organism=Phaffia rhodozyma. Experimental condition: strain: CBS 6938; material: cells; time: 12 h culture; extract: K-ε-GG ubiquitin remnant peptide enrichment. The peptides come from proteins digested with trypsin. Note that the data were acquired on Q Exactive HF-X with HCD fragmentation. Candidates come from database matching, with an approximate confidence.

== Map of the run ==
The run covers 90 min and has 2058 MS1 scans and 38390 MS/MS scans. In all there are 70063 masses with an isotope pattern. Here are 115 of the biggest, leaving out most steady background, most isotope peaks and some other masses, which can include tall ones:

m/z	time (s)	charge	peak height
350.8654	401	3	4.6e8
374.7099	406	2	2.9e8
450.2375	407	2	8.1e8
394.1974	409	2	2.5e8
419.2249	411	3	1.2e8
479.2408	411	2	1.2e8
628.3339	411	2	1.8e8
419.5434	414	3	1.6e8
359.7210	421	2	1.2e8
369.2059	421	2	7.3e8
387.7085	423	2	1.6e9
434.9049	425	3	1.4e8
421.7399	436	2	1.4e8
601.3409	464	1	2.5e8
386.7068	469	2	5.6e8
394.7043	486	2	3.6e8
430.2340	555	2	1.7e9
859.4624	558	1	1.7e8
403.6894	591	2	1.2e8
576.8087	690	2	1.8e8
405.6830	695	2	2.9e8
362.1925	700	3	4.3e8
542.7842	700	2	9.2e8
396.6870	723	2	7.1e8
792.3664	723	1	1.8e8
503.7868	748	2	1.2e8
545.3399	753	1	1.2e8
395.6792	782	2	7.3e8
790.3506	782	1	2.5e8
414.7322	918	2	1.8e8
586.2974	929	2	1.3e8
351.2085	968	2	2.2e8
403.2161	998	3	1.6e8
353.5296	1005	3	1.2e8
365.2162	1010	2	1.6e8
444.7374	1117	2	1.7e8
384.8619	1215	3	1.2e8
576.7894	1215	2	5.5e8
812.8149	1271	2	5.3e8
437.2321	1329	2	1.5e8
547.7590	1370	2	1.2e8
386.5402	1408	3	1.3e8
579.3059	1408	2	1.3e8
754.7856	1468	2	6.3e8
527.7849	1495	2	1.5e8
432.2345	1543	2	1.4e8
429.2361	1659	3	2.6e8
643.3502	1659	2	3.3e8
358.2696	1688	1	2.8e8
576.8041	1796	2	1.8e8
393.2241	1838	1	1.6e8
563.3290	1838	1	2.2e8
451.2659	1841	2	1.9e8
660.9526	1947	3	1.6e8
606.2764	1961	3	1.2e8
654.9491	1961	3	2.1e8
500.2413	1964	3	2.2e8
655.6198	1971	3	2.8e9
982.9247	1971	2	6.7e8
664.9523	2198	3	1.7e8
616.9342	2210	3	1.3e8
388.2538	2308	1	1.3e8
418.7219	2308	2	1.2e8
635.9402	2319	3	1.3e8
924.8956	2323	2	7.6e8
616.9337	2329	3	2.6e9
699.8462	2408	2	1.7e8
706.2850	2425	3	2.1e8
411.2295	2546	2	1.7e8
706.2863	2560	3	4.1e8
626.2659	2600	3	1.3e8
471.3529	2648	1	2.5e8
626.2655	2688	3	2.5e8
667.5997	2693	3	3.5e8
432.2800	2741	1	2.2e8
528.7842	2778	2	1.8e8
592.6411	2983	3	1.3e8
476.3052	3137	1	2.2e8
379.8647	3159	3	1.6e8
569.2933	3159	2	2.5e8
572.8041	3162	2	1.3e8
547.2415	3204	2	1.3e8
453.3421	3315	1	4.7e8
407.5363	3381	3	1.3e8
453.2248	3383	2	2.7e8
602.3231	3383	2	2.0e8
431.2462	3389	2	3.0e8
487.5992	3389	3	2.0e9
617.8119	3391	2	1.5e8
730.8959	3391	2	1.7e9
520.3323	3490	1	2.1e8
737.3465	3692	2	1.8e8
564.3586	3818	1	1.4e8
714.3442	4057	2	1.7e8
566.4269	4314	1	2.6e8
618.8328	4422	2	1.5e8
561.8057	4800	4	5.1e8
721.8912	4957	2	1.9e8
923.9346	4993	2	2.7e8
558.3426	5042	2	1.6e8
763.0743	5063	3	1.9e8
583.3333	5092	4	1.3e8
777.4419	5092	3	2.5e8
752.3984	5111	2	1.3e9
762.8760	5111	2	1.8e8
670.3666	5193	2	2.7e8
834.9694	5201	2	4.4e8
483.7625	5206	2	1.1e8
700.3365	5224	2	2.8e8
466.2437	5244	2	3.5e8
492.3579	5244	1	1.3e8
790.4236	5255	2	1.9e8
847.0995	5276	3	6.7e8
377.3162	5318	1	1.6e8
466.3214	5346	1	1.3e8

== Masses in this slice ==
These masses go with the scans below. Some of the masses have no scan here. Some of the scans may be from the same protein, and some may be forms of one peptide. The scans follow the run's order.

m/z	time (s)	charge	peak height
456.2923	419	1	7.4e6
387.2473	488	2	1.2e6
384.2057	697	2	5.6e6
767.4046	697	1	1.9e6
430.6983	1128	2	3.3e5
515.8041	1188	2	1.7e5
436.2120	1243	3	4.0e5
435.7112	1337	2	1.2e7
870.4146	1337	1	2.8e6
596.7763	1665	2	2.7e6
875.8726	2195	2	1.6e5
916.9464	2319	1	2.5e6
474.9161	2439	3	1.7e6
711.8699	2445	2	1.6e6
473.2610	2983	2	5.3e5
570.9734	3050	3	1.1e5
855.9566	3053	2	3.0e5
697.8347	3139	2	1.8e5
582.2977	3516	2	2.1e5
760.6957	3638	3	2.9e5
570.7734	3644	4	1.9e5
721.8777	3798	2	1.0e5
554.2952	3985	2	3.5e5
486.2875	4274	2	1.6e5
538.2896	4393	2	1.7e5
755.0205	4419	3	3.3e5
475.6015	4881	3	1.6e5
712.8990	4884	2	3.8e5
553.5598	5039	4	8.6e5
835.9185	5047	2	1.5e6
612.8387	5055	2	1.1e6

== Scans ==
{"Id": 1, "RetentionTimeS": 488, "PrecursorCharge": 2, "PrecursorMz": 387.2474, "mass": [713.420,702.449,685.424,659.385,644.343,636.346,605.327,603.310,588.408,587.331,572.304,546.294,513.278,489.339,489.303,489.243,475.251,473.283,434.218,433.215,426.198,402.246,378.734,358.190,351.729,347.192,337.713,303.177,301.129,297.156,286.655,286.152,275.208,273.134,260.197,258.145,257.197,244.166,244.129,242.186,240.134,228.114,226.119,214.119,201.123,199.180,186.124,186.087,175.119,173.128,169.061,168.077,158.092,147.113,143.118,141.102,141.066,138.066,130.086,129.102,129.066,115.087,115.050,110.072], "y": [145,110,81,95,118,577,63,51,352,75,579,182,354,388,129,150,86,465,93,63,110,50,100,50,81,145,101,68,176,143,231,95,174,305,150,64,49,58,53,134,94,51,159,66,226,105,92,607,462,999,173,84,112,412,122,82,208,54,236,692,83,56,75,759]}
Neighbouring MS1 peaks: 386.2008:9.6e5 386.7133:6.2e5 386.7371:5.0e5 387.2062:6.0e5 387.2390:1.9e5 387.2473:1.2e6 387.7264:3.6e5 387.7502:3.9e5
What each peak is: y(1)-H2O 129.102, b(2) 186.087, y(1) 147.113, y(4) 489.339, y(5) 588.408, y(1)-NH3 130.086, y(2) 275.208, b(2)-NH3 169.061, a(2) 158.092, y(6) 702.449, parent-NH3^2 378.734, b(2)-H2O 168.077, y(6)^2 351.729, y(6)-NH3 685.424, y(2)-H2O 257.197
Candidate peptides:
* ANVTLKK 0.90
Protein: Mitochondrial atp epsilon chain (A0A0F7SV07, Phaffia rhodozyma)

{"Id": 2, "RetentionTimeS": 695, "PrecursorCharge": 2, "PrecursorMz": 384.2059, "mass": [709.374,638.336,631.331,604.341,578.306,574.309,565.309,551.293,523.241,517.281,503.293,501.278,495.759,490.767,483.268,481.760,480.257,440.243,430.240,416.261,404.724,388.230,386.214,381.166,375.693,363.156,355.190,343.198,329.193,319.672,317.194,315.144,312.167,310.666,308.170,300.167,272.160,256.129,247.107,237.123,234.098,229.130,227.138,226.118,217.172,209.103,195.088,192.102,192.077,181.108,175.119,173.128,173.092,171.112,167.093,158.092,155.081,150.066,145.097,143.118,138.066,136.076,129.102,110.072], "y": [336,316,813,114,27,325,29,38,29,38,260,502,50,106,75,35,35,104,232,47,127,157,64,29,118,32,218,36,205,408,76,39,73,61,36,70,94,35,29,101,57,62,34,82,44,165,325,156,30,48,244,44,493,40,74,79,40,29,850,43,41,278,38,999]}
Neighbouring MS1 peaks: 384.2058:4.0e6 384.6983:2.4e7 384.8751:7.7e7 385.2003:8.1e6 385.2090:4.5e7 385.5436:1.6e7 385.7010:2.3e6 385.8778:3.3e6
What each peak is: imm Y 136.076, y(5) 503.293, y(1) 175.119, parent-NH3^2 375.693, y(6) 604.341, a(2) 237.123, y(1)-NH3 158.092, y(3) 317.194, y(3)-NH3 300.167, y(2)-NH3 229.130, y(4) 416.261, b(2)-H2O 247.107
Candidate peptides:
* YTSVAAR 0.99
Protein: Mitochondrial atp epsilon chain (A0A0F7SV07, Phaffia rhodozyma)
Probable second peptide in the scan: TATAVAHATPGR, 3+, precursor 384.88. Ions: b(2) 173.092, y(3) 329.193, y(4) 430.240, y(5) 501.278, y(6) 638.336, y(7) 709.374

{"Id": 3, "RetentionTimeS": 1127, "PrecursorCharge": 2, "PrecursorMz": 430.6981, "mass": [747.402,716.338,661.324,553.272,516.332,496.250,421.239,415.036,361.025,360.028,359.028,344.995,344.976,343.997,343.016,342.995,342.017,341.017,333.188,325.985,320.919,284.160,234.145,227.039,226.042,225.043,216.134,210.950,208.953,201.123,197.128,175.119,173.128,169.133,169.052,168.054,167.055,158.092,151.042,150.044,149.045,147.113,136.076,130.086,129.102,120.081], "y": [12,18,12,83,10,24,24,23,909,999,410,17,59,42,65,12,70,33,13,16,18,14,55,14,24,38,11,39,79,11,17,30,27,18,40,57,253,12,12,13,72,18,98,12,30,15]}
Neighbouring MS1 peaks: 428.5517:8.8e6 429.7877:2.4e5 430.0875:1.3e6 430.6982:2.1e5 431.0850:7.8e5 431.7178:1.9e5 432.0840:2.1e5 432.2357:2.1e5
What each peak is: imm Y 136.076, y(5) 553.272, y(1) 175.119, y(4) 496.250, y(6) 716.338, y(3) 333.188, y(1)-NH3 158.092
Candidate peptides:
* GSYGYTGR 0.90
Protein: Integral membrane protease of the rhomboid family involved in different forms of regulated intramembrane proteolysis (A0A0F7SKV6, Phaffia rhodozyma)

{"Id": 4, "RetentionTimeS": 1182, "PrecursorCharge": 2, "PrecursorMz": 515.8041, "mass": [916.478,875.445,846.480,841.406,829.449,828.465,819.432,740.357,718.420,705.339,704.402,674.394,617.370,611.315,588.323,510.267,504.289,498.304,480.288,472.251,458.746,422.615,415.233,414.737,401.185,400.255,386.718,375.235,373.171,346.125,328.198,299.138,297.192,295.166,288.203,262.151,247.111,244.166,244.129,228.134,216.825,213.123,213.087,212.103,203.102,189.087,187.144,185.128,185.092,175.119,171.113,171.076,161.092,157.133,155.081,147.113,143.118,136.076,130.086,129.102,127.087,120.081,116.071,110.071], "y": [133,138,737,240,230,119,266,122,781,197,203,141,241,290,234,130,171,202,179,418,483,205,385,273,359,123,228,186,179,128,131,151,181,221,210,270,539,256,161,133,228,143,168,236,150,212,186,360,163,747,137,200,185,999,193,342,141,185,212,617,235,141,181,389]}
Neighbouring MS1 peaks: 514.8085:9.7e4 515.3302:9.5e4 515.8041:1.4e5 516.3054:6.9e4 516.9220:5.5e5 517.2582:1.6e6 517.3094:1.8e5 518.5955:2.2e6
What each peak is: a(2) 157.133, y(5) 718.420, y(1) 175.119, y(6) 846.480, int(QTK[+114.0429]) 472.251, y(6)-NH3^2 415.233, b(2) 185.128, y(6)-H2O^2 414.737, y(2) 262.151, y(4) 617.370, y(6)-NH3 829.449, y(3) 375.235, y(7)^2 480.288, y(6)-H2O 828.465
Candidate peptides:
* ALQTK[+114.0429]LSR 0.99
Protein: T-snare (A0A0F7SH29, Phaffia rhodozyma)

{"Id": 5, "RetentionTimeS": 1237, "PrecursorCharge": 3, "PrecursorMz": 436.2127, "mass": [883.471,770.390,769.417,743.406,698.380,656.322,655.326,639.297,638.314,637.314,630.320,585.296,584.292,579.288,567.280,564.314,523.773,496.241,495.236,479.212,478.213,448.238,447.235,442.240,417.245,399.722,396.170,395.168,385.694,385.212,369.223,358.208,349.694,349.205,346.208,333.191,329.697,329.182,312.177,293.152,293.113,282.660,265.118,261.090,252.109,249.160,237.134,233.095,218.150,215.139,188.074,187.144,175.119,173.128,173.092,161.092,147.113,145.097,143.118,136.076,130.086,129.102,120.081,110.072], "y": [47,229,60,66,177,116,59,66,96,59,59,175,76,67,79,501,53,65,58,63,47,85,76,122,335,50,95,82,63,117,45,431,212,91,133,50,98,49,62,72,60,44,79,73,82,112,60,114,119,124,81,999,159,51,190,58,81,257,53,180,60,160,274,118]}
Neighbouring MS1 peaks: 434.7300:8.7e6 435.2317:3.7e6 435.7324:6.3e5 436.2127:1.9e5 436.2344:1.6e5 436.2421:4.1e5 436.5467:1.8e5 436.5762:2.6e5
What each peak is: y(5) 770.390, imm Y 136.076, y(1) 175.119, y(6)^2 442.240, imm H 110.072, a(2) 233.095, b(2) 261.090, y(8)-H2O^2 579.288, y(5)^2 385.694, y(2) 312.177, y(7)^2 523.773, y(6) 883.471
Candidate peptides:
* MEYLSEK[+114.0429]HR 0.99
Protein: COX assembly mitochondrial protein (A0A0F7SSC7, Phaffia rhodozyma)

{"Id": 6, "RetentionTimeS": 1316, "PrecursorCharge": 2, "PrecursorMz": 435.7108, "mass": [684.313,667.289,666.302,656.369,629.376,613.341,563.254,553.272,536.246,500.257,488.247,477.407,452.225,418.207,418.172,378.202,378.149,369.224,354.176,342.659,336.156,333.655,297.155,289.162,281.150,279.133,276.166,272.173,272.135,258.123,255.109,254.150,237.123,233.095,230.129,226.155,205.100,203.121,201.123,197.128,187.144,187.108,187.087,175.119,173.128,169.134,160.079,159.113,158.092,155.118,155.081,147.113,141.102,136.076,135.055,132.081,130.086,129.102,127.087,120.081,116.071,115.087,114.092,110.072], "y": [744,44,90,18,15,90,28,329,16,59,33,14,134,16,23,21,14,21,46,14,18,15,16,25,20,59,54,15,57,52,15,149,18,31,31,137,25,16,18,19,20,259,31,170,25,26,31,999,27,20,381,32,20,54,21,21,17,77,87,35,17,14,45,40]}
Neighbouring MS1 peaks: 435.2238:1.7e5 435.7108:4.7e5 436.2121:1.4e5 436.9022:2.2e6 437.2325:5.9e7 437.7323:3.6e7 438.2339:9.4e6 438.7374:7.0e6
What each peak is: a(2) 159.113, y(5) 684.313, y(4) 553.272, b(2) 187.108, y(1) 175.119, y(3) 452.225, y(5)-H2O 666.302, y(2)-NH3 272.135, imm Y 136.076, y(5)-NH3 667.289, int(MT) 233.095, y(1)-NH3 158.092, int(MT-CO) 205.100, y(2) 289.162, y(4)-NH3 536.246, y(5)-H2O^2 333.655, y(5)^2 342.659
Candidate peptides:
* SVMTYNR 0.99
Protein: Mitochondrial atp epsilon chain (A0A0F7SV07, Phaffia rhodozyma)

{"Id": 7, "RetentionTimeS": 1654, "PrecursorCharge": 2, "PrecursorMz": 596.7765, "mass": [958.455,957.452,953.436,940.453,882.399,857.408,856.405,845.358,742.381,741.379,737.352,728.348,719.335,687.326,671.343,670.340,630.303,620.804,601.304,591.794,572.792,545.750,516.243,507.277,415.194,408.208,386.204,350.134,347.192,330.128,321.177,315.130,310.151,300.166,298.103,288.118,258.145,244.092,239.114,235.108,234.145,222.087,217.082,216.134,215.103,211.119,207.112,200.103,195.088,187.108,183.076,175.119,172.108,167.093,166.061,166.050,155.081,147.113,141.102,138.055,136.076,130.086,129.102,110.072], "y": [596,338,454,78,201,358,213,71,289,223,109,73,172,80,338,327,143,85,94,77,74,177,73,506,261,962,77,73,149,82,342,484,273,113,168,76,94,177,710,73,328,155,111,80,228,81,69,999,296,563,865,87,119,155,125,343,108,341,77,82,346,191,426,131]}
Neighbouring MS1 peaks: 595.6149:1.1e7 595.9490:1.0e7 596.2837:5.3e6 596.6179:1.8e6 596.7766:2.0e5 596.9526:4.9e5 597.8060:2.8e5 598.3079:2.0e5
What each peak is: none made
Candidate peptides: none found

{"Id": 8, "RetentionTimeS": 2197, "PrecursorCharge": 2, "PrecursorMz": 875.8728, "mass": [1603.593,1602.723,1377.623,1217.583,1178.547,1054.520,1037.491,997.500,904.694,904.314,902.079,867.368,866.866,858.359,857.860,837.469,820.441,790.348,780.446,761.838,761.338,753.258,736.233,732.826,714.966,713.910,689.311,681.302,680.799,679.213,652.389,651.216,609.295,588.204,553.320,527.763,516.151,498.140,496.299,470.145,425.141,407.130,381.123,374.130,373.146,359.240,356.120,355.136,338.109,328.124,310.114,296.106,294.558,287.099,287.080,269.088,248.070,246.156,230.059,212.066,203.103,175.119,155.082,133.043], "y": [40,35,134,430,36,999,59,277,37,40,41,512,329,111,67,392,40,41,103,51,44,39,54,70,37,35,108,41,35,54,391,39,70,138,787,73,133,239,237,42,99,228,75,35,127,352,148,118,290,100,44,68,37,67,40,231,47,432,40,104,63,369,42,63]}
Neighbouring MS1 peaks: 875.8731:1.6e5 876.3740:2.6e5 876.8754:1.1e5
What each peak is: none made
Candidate peptides: unidentified

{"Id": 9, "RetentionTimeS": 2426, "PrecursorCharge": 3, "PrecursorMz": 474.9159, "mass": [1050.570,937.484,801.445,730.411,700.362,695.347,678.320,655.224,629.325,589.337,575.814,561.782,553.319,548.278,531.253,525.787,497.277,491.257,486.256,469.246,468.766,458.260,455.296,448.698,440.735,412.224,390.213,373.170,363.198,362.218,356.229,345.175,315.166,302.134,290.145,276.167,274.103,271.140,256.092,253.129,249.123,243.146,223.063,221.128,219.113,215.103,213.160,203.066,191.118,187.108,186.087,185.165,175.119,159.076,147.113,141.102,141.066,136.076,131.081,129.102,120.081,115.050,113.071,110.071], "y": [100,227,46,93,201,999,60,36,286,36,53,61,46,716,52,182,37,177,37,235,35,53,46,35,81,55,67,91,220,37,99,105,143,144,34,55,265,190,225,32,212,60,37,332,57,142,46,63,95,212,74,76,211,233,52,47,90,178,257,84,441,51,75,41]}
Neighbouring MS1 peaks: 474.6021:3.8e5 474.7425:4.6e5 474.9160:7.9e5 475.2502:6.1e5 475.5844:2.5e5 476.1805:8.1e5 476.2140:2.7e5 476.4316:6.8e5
What each peak is: y(6) 695.347, y(5) 548.278, imm F 120.081, b(3) 274.103, a(2) 131.081, y(7)^2 469.246, b(2) 159.076, y(7) 937.484, b(3)-H2O 256.092, y(3) 363.198, int(DV-CO) 187.108, y(1) 175.119, y(8)^2 525.787, y(4) 491.257, int(SDV) 302.134, int(DV) 215.103, a(4) 345.175, y(8) 1050.570, int(LK[+114.0429]) 356.229, b(4) 373.170, b(2)-H2O 141.066, int(VL-CO) 185.165, int(GQ) 186.087, int(K[+114.0429]F) 390.213, int(SD) 203.066, y(6)-NH3 678.320, y(2) 276.167, a(5) 458.260, y(5)-NH3 531.253, int(VLK[+114.0429]) 455.296, int(VL) 213.160, int(K[+114.0429]F-CO) 362.218, b(5) 486.256
Candidate peptides:
* ASDVLK[+114.0429]FGQSTR 0.99
Protein: Transcriptional regulator SNIP1, contains FHA domain (A0A0F7SWK2, Phaffia rhodozyma)

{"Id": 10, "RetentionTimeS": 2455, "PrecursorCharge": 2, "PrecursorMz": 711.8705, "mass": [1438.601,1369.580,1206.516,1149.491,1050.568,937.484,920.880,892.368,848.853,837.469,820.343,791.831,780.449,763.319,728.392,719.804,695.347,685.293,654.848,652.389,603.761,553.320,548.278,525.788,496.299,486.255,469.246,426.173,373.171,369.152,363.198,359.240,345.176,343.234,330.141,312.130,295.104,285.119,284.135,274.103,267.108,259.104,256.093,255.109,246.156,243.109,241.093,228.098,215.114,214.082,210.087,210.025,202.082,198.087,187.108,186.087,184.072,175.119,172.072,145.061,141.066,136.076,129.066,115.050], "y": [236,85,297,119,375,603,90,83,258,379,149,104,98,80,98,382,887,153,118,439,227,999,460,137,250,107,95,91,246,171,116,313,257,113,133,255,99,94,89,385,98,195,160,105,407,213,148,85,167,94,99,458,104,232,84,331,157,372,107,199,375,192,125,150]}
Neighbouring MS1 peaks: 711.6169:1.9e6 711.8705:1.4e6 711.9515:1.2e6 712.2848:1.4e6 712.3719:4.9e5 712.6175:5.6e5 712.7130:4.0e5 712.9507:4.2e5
The same neutral mass as scan 9, at another charge and at about the same time. The peaks in common include scan 9's y(1), y(3), y(5), y(6), y(7), y(7)^2, y(8) and y(8)^2.
What each peak is: y(6) 695.347, y(7) 937.484, y(5) 548.278, b(3) 274.103, b(2)-H2O 141.066, y(8) 1050.568, y(1) 175.119, a(4) 345.176, b(4) 373.171, b(3)-H2O 256.093, y(8)^2 525.788, y(3) 363.198, b(5) 486.255, b(6) 728.392, y(7)^2 469.246
Candidate peptides:
* ASDVLK[+114.0429]FGQSTR 0.99
Protein: Transcriptional regulator SNIP1, contains FHA domain (A0A0F7SWK2, Phaffia rhodozyma)

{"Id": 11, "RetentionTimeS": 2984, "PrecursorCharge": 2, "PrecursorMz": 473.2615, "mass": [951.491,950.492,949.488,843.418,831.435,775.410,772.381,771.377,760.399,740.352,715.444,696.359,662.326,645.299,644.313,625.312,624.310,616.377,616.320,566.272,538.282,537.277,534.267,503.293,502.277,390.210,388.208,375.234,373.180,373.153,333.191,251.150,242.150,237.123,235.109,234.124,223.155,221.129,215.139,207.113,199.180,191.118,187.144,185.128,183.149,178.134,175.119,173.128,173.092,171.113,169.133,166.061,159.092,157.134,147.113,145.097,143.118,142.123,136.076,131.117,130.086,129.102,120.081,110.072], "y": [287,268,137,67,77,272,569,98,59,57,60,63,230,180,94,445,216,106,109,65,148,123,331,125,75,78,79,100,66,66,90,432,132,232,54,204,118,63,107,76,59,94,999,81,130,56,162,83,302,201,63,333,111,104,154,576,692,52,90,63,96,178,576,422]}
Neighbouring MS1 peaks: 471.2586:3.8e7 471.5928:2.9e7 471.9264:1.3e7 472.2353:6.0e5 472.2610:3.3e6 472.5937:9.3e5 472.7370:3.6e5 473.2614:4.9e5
What each peak is: a(2) 143.118, y(4) 534.267, y(6) 775.410, y(5) 662.326, b(2) 171.113, y(5)-NH3 645.299, y(1)-H2O 129.102, y(1) 147.113, imm W 159.092, y(1)-NH3 130.086, y(5)-H2O 644.313, y(2) 333.191, y(6)^2 388.208
Candidate peptides:
* GIIQSNWK 0.99
Protein: Voltage-gated shaker-like K channel, subunit beta/KCNAB (A0A0F7SG87, Phaffia rhodozyma)
Probable second peptide in the scan: TAFSFTNR, 2+, precursor 472.24. Ions: b(2) 173.092, y(1) 175.119, y(3) 390.210, y(4) 537.277, y(5) 624.310, y(6) 771.377

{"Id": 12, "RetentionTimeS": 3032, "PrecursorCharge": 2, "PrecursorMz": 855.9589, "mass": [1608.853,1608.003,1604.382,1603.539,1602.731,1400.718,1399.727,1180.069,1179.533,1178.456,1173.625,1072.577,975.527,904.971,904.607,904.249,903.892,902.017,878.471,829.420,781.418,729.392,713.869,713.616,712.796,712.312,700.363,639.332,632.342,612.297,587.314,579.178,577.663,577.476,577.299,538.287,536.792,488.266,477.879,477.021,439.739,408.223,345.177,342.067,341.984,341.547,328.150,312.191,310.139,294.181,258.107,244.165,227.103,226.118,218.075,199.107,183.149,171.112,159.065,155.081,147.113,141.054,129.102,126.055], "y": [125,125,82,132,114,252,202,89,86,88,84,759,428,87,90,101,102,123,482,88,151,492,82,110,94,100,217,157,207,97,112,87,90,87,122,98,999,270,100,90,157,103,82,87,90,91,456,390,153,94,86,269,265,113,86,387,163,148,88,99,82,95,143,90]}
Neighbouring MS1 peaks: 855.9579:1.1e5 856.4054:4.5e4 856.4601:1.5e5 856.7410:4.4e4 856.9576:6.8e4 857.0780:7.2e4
What each peak is: y(11)^2 536.792, y(11) 1072.577, y(9) 878.471, int(PET) 328.150, y(10) 975.527, b(3) 312.191, b(2) 199.107, y(10)^2 488.266, y(2) 244.165, int(PE) 227.103, y(14)^2 700.363, y(14) 1399.727, y(9)^2 439.739, b(6) 639.332, int(PET-H2O) 310.139, y(8) 781.418, a(2) 171.112, y(1)-H2O 129.102, y(6) 587.314, b(5) 538.287, b(3)-H2O 294.181, y(12) 1173.625, y(1) 147.113
Candidate peptides:
* TPIPETPPPPPSANAPK 0.99
Protein: UBX (A0A0F7SPG6, Phaffia rhodozyma)

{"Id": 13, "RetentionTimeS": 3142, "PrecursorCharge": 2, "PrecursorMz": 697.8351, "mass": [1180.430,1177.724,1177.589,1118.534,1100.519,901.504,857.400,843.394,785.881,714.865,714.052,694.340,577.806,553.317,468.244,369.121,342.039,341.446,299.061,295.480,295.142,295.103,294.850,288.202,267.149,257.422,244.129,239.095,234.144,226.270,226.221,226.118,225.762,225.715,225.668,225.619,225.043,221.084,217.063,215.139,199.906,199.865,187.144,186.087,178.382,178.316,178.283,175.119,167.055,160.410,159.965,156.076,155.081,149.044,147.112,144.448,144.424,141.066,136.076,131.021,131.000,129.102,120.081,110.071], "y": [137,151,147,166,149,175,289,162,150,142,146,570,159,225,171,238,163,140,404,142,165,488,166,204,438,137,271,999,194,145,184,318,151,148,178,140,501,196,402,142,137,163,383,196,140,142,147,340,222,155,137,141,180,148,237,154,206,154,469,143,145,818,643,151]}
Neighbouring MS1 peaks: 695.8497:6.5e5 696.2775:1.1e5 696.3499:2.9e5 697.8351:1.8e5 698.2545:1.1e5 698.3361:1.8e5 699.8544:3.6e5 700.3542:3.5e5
What each peak is: y(1)-H2O 129.102, imm F 120.081, y(6) 694.340, imm Y 136.076, a(2) 267.149, y(7) 857.400, y(1) 147.112, y(2) 234.144, y(4) 468.244, b(2) 295.142, y(9) 1100.519
Candidate peptides:
* FFDKYPEYASK 0.99
Protein: Voltage-gated shaker-like K channel, subunit beta/KCNAB (A0A0F7SG87, Phaffia rhodozyma)

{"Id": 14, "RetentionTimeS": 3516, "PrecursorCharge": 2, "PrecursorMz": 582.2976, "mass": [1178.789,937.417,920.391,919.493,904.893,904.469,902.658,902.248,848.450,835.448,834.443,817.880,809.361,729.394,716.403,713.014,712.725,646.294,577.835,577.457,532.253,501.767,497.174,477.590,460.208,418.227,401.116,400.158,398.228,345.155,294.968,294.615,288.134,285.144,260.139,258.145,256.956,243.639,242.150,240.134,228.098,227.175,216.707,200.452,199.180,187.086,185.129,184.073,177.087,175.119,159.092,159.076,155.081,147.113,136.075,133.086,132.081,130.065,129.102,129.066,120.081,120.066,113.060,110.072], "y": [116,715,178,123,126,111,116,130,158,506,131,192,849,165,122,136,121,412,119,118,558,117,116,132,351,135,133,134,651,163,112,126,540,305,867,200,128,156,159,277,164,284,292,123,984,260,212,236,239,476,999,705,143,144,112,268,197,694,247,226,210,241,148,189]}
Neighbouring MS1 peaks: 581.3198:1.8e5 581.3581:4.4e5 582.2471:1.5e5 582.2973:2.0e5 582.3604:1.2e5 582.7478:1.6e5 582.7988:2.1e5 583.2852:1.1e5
What each peak is: a(2) 199.180, y(6) 809.361, y(7) 937.417, y(4) 532.253, y(1) 175.119, y(5) 646.294, y(7)-H2O^2 460.208, b(2) 227.175, y(7)-NH3 920.391, b(6) 729.394, imm Y 136.075
Candidate peptides:
* LLQYNPMER 0.99
Protein: DNA-directed RNA polymerases I, II, and III subunit RPABC5 (A0A0F7SIE7, Phaffia rhodozyma)

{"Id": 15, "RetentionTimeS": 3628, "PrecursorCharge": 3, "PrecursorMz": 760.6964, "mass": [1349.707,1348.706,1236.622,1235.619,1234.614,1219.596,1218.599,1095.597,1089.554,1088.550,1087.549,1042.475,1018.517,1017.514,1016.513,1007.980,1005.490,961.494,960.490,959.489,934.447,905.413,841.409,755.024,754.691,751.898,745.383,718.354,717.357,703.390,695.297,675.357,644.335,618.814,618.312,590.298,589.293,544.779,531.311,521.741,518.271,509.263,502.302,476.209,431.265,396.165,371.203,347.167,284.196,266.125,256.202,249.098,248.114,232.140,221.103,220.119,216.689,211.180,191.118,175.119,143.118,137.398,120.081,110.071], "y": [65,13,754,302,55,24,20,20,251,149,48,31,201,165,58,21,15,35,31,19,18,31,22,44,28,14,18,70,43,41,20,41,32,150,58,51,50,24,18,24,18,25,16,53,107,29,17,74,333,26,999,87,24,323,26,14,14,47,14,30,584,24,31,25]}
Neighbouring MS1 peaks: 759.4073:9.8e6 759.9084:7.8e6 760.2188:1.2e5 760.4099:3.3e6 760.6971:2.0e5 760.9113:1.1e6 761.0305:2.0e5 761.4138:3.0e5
What each peak is: y(2) 232.140, b(2)-NH3 249.098, y(3) 347.167, parent-NH3^3 755.024, y(6) 644.335, y(8) 905.413, y(9) 1042.475, imm F 120.081, y(1) 175.119, b(3)-NH3 396.165, parent-H2O^3 754.691, b(2) 266.125, imm H 110.071, b(2)-H2O 248.114, y(9)^2 521.741, y(15)^2 841.409, y(17)^2 1007.980, y(7) 745.383, y(16)^2 934.447
Candidate peptides:
* QHFWNQGVQIHC[+57.0215]TPTVDGR 0.99
Protein: Carbon-nitrogen hydrolase (A0A0F7SKC4, Phaffia rhodozyma)

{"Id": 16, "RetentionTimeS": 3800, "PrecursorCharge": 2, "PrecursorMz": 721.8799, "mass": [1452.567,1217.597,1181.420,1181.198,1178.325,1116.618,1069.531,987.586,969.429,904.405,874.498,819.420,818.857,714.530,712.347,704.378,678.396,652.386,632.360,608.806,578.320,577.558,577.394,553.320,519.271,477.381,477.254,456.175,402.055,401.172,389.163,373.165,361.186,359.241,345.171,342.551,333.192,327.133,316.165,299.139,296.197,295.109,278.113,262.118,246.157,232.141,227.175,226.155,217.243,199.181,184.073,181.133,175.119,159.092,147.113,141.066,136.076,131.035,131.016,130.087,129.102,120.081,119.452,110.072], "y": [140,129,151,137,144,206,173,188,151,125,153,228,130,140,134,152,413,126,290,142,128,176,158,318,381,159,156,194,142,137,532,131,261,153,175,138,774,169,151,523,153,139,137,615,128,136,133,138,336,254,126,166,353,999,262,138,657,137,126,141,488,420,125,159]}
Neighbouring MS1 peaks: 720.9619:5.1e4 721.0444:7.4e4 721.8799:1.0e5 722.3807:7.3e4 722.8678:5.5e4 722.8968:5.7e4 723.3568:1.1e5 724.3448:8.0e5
What each peak is: imm Y 136.076, a(2) 299.139, y(1)-H2O 129.102, y(6) 632.360, y(1) 147.113, y(9) 1116.618, b(3) 456.175, y(8) 987.586, b(2) 327.133, y(7) 874.498, y(1)-NH3 130.087
Candidate peptides:
* YYELK[+114.0429]ASDVLK 0.99
Protein: Transcriptional regulator SNIP1, contains FHA domain (A0A0F7SWK2, Phaffia rhodozyma)

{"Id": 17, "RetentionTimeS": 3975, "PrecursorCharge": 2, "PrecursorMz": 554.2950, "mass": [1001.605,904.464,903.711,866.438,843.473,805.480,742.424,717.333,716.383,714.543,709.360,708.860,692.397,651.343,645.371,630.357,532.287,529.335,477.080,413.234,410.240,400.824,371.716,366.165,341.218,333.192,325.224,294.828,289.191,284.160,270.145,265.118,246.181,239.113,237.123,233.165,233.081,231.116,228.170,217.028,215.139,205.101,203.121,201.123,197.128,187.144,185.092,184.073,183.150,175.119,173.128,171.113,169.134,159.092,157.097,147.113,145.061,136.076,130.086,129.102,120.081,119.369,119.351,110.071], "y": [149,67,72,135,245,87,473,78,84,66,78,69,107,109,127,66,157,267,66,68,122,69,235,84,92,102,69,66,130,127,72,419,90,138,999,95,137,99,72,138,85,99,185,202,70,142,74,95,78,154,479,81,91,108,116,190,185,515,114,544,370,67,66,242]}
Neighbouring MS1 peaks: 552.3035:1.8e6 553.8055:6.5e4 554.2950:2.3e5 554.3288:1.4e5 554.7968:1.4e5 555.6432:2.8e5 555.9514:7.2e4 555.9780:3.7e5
What each peak is: a(2) 237.123, y(1)-H2O 129.102, imm Y 136.076, y(6) 742.424, b(2) 265.118, y(7) 843.473, y(6)^2 371.716, y(1) 147.113, y(4) 532.287, y(5) 645.371, int(PLAQ) 410.240, y(1)-NH3 130.086, imm W 159.092, y(2) 333.192, b(3) 366.165, y(7)-H2O^2 413.234
Candidate peptides:
* TYTPLAQWK 0.99
Protein: Autophagy-related protein 9 (A0A0F7SX76, Phaffia rhodozyma)
Probable second peptide in the scan: SGSSLVKPVIYPSVVK, 3+, precursor 553.99. Ions: b(2) 145.061, y(2) 246.181, y(5) 529.335, y(6) 692.397, y(7) 805.480, y(9) 1001.605

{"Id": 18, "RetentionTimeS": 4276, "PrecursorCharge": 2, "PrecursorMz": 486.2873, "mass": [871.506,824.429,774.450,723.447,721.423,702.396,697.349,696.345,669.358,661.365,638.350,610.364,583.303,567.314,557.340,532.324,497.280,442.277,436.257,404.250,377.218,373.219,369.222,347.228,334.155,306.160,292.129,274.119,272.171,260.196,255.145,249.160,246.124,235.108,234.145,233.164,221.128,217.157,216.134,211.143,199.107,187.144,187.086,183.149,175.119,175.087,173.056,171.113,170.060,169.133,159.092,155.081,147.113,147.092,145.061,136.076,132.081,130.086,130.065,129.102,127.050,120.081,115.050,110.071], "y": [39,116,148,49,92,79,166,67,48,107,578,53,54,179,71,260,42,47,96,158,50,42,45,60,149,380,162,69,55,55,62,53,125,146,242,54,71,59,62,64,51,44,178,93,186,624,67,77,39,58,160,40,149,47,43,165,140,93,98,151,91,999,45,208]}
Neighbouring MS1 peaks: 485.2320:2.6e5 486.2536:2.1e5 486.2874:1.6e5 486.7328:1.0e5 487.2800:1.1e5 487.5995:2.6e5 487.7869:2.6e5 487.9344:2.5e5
What each peak is: imm F 120.081, y(1) 175.119, a(2) 221.128, y(2)-NH3 255.145, y(2) 272.171, y(5) 610.364, y(6) 723.447, y(3) 369.222, y(4) 497.280
Candidate peptides:
* FTLLQPPR 0.99
Protein: UBX (A0A0F7SPG6, Phaffia rhodozyma)
Probable second peptide in the scan: FWAYGLSK, 2+, precursor 486.25. Ions: y(1) 147.113, y(2) 234.145, b(2) 334.155, y(3) 347.228, y(4) 404.250, y(5) 567.314, y(6) 638.350, y(7) 824.429

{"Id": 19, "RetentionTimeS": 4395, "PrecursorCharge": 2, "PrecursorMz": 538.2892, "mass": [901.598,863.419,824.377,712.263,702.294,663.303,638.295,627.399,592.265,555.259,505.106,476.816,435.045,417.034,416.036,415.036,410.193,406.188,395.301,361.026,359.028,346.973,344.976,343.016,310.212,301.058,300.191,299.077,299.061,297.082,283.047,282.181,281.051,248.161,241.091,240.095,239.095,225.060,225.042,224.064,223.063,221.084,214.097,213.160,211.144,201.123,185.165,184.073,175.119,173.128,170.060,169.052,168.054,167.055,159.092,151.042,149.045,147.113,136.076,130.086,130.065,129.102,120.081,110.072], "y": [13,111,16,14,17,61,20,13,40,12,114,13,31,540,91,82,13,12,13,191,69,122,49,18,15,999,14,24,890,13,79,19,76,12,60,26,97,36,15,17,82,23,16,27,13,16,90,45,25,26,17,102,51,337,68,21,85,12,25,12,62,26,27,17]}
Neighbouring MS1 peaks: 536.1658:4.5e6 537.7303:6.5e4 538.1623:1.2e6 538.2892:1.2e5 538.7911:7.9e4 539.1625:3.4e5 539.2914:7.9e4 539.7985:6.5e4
What each peak is: y(7) 863.419, a(2) 185.165, imm W 159.092, y(5) 663.303, y(4) 592.265, b(2) 213.160, y(1) 175.119, b(3)-H2O 282.181, b(3) 300.191, y(3) 406.188
Candidate peptides:
* LVSIAWAC[+57.0215]R 0.80
Protein: COX assembly mitochondrial protein (A0A0F7SSC7, Phaffia rhodozyma), if the peptide is right

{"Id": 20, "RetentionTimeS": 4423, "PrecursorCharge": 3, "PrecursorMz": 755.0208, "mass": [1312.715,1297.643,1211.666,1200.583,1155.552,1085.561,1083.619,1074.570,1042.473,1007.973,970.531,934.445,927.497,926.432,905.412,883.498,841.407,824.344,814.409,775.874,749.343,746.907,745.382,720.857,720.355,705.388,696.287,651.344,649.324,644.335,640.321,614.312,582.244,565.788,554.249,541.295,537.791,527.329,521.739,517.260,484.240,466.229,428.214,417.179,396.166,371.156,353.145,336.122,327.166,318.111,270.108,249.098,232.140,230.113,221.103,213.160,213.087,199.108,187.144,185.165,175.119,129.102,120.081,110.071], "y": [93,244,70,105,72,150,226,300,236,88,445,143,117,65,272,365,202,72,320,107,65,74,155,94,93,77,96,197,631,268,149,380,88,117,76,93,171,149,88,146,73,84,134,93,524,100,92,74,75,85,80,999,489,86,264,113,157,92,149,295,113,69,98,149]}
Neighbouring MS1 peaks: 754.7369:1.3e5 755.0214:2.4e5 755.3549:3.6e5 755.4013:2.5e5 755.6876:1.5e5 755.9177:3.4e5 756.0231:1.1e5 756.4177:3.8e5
Relative to scan 15, this peptide measures about 17.03 Da lighter. Recurring here: that scan's y(6), y(7), y(8), y(9), y(9)^2, y(15)^2, y(16)^2 and y(17)^2. Shifted by that mass: scan 15's b(2) to 249.098.
What each peak is: b(2) 249.098, b(3) 396.166, y(2) 232.140, y(8) 905.412, y(6) 644.335, a(2) 221.103, y(9) 1042.473, y(15)^2 841.407, y(7) 745.382, imm H 110.071, y(16)^2 934.445, y(1) 175.119, y(14)-NH3^2 775.874, imm F 120.081, b(5) 696.287, y(13)^2 iso1 720.857, y(13)^2 720.355, b(4) 582.244, y(17)^2 1007.973, y(9)^2 521.739, a(4) 554.249, y(10) 1155.552, b(6) 824.344, parent-NH3^3 749.343
Candidate peptides:
* [-17.0265]-QHFWNQGVQIHC[+57.0215]TPTVDGR 0.99
Protein: Carbon-nitrogen hydrolase (A0A0F7SKC4, Phaffia rhodozyma)
Probable second peptide in the scan: TPTQLSPEQLIQR, 2+, precursor 755.92. Ions: b(2) 199.108, b(4) 428.214, b(5) 541.295, y(7) 883.498, y(8) 970.531, y(9) 1083.619, y(10) 1211.666, y(11) 1312.715

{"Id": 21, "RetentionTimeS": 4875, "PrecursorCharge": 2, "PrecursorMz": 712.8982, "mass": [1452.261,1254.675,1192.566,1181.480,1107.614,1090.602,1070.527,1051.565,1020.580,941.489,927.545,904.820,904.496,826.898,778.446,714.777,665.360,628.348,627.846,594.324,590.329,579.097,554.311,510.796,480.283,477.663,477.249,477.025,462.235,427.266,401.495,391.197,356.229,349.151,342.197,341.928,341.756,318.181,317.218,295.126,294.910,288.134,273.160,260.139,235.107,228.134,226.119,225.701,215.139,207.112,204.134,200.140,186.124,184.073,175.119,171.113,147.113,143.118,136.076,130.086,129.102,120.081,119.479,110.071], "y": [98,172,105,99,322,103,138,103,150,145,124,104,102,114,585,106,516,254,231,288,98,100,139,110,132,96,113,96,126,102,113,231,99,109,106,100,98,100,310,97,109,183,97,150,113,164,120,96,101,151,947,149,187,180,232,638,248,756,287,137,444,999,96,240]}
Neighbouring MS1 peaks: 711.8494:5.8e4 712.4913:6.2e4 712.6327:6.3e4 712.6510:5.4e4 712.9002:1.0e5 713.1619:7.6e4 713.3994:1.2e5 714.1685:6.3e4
What each peak is: imm F 120.081, y(2) 204.134, a(2) 143.118, b(2) 171.113, y(7) 778.446, y(6) 665.360, y(1)-H2O 129.102, y(9) 1107.614, y(3) 317.218, y(5) 594.324, imm Y 136.076, y(10)^2 iso1 628.348, y(1) 147.113, int(NYI) 391.197, y(10)^2 627.846, y(2)-H2O 186.124, y(10) 1254.675, int(FS-CO) 207.112, y(8) 1020.580, y(9)^2 554.311, y(1)-NH3 130.086, y(4) 480.283, int(LANY) 462.235, int(FS) 235.107, int(FSK[+114.0429]) 477.249, y(8)^2 510.796, int(ANY) 349.151, int(K[+114.0429]LA) 427.266, b(3) 318.181, int(K[+114.0429]L) 356.229, int(FSK[+114.0429]L) 590.329
Candidate peptides:
* AVFSK[+114.0429]LANYIGK 0.99
Protein: 60S ribosome subunit biogenesis protein NIP7 (A0A0F7SPP1, Phaffia rhodozyma)

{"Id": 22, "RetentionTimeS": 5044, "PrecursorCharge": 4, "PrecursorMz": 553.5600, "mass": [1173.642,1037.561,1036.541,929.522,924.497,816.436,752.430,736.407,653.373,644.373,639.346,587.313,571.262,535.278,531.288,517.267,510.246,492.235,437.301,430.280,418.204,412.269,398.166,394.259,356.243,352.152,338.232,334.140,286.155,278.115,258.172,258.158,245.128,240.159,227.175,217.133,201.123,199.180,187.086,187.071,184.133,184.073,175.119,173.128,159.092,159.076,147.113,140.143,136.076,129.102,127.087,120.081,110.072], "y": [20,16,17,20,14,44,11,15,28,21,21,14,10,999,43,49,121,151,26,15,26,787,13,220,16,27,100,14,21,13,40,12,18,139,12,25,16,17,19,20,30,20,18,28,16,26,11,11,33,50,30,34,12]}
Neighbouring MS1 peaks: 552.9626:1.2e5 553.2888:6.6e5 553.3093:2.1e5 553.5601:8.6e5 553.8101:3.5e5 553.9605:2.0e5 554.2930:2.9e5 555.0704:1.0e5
What each peak is: y(1)-H2O 129.102, y(7) 816.436, imm F 120.081, imm Y 136.076, y(3)^2 173.128, y(6) 653.373, b(2) 286.155, y(10) 1173.642, y(8) 929.522, imm W 159.092, b(8) 924.497, imm H 110.072, a(2) 258.158, y(1) 147.113
Candidate peptides:
* VWIKPNGELPFLYGNHVVK at M+1 0.90
Protein: 60S ribosome subunit biogenesis protein NIP7 (A0A0F7SPP1, Phaffia rhodozyma)

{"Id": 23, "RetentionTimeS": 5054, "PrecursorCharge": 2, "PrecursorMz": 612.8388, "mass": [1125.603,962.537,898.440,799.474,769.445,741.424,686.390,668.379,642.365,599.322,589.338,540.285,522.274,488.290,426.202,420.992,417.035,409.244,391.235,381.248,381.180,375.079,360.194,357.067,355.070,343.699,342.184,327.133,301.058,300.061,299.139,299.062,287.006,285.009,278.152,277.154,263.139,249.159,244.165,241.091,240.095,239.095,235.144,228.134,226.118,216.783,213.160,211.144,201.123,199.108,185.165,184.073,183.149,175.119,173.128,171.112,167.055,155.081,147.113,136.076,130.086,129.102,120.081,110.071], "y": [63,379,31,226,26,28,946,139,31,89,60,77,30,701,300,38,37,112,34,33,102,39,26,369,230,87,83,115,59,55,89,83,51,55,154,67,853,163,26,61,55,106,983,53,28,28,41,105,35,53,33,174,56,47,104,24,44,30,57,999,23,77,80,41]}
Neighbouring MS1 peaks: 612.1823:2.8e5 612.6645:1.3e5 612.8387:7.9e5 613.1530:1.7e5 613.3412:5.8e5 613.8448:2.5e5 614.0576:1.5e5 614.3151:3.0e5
What each peak is: imm Y 136.076, a(2) 235.144, y(6) 686.390, b(2) 263.139, y(4) 488.290, y(8) 962.537, b(3) 426.202, y(7) 799.474, int(YL-CO) 249.159, y(2) 278.152, y(6)-H2O 668.379, int(YY) 327.133, int(LPTP) 409.244, int(LP) 211.144, int(YY-CO) 299.139, y(6)^2 343.699, int(PLM) 342.184, int(PTPLM) 540.285, y(1)-H2O 129.102, int(YL) 277.154, y(9) 1125.603, y(5) 589.338, y(1) 147.113, int(LP-CO) 183.149, int(PT) 199.108, y(3) 391.235, int(PT-CO) 171.112, y(1)-NH3 130.086
Candidate peptides:
* VYYLPTPLMK 0.99
Protein: 60S ribosome subunit biogenesis protein NIP7 (A0A0F7SPP1, Phaffia rhodozyma)

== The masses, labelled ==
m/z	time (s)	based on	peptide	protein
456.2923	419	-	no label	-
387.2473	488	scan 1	ANVTLKK	Mitochondrial atp epsilon chain (A0A0F7SV07)
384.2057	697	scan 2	YTSVAAR	Mitochondrial atp epsilon chain (A0A0F7SV07)
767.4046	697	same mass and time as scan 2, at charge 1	YTSVAAR	Mitochondrial atp epsilon chain (A0A0F7SV07)
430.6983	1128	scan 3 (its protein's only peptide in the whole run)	GSYGYTGR	Integral membrane protease of the rhomboid family involved in different forms of regulated intramembrane proteolysis (A0A0F7SKV6) (rests on one peptide)
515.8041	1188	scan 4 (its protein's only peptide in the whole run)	ALQTK[+114.0429]LSR	T-snare (A0A0F7SH29) (rests on one peptide)
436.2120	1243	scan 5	MEYLSEK[+114.0429]HR	COX assembly mitochondrial protein (A0A0F7SSC7)
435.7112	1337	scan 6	SVMTYNR	Mitochondrial atp epsilon chain (A0A0F7SV07)
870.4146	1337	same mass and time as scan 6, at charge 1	SVMTYNR	Mitochondrial atp epsilon chain (A0A0F7SV07)
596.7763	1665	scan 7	no label	-
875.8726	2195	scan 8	no label	-
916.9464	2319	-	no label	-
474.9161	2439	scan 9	ASDVLK[+114.0429]FGQSTR	Transcriptional regulator SNIP1, contains FHA domain (A0A0F7SWK2)
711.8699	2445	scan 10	ASDVLK[+114.0429]FGQSTR	Transcriptional regulator SNIP1, contains FHA domain (A0A0F7SWK2)
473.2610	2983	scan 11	GIIQSNWK	Voltage-gated shaker-like K channel, subunit beta/KCNAB (A0A0F7SG87)
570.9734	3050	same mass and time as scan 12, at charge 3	TPIPETPPPPPSANAPK	UBX (A0A0F7SPG6)
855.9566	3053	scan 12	TPIPETPPPPPSANAPK	UBX (A0A0F7SPG6)
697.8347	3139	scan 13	FFDKYPEYASK	Voltage-gated shaker-like K channel, subunit beta/KCNAB (A0A0F7SG87)
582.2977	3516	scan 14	LLQYNPMER	DNA-directed RNA polymerases I, II, and III subunit RPABC5 (A0A0F7SIE7)
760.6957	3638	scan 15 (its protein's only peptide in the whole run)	QHFWNQGVQIHC[+57.0215]TPTVDGR	Carbon-nitrogen hydrolase (A0A0F7SKC4) (rests on one peptide)
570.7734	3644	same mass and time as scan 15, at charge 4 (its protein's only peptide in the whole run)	QHFWNQGVQIHC[+57.0215]TPTVDGR	Carbon-nitrogen hydrolase (A0A0F7SKC4) (rests on one peptide)
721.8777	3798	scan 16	YYELK[+114.0429]ASDVLK	Transcriptional regulator SNIP1, contains FHA domain (A0A0F7SWK2)
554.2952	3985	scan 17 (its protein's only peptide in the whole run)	TYTPLAQWK	Autophagy-related protein 9 (A0A0F7SX76) (rests on one peptide)
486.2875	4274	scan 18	FTLLQPPR	UBX (A0A0F7SPG6)
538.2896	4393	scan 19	LVSIAWAC[+57.0215]R (uncertain)	COX assembly mitochondrial protein (A0A0F7SSC7), if the peptide is right
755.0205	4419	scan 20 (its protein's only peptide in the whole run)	[-17.0265]-QHFWNQGVQIHC[+57.0215]TPTVDGR	Carbon-nitrogen hydrolase (A0A0F7SKC4) (rests on one peptide)
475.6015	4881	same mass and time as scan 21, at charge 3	AVFSK[+114.0429]LANYIGK	60S ribosome subunit biogenesis protein NIP7 (A0A0F7SPP1)
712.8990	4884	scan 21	AVFSK[+114.0429]LANYIGK	60S ribosome subunit biogenesis protein NIP7 (A0A0F7SPP1)
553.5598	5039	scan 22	VWIKPNGELPFLYGNHVVK at M+1	60S ribosome subunit biogenesis protein NIP7 (A0A0F7SPP1)
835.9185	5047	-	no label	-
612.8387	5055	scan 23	VYYLPTPLMK	60S ribosome subunit biogenesis protein NIP7 (A0A0F7SPP1)

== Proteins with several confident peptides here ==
- Scans 1, 2 and 6: 3 peptides of Mitochondrial atp epsilon chain (A0A0F7SV07, Phaffia rhodozyma). These scans cover residues 6-19 and 37-43 of its 70 residues.
- Scans 9, 10 and 16: 2 peptides of Transcriptional regulator SNIP1, contains FHA domain (A0A0F7SWK2, Phaffia rhodozyma). These scans cover residues 233-249 of its 259 residues.
- Scans 11 and 13: 2 peptides of Voltage-gated shaker-like K channel, subunit beta/KCNAB (A0A0F7SG87, Phaffia rhodozyma). These scans cover residues 78-88 and 215-222 of its 335 residues.
- Scans 12 and 18: 2 peptides of UBX (A0A0F7SPG6, Phaffia rhodozyma). These scans cover residues 132-156 of its 259 residues.
- Scans 21, 22 and 23: 3 peptides of 60S ribosome subunit biogenesis protein NIP7 (A0A0F7SPP1, Phaffia rhodozyma). These scans cover residues 11-22, 45-54 and 98-116 of its 181 residues.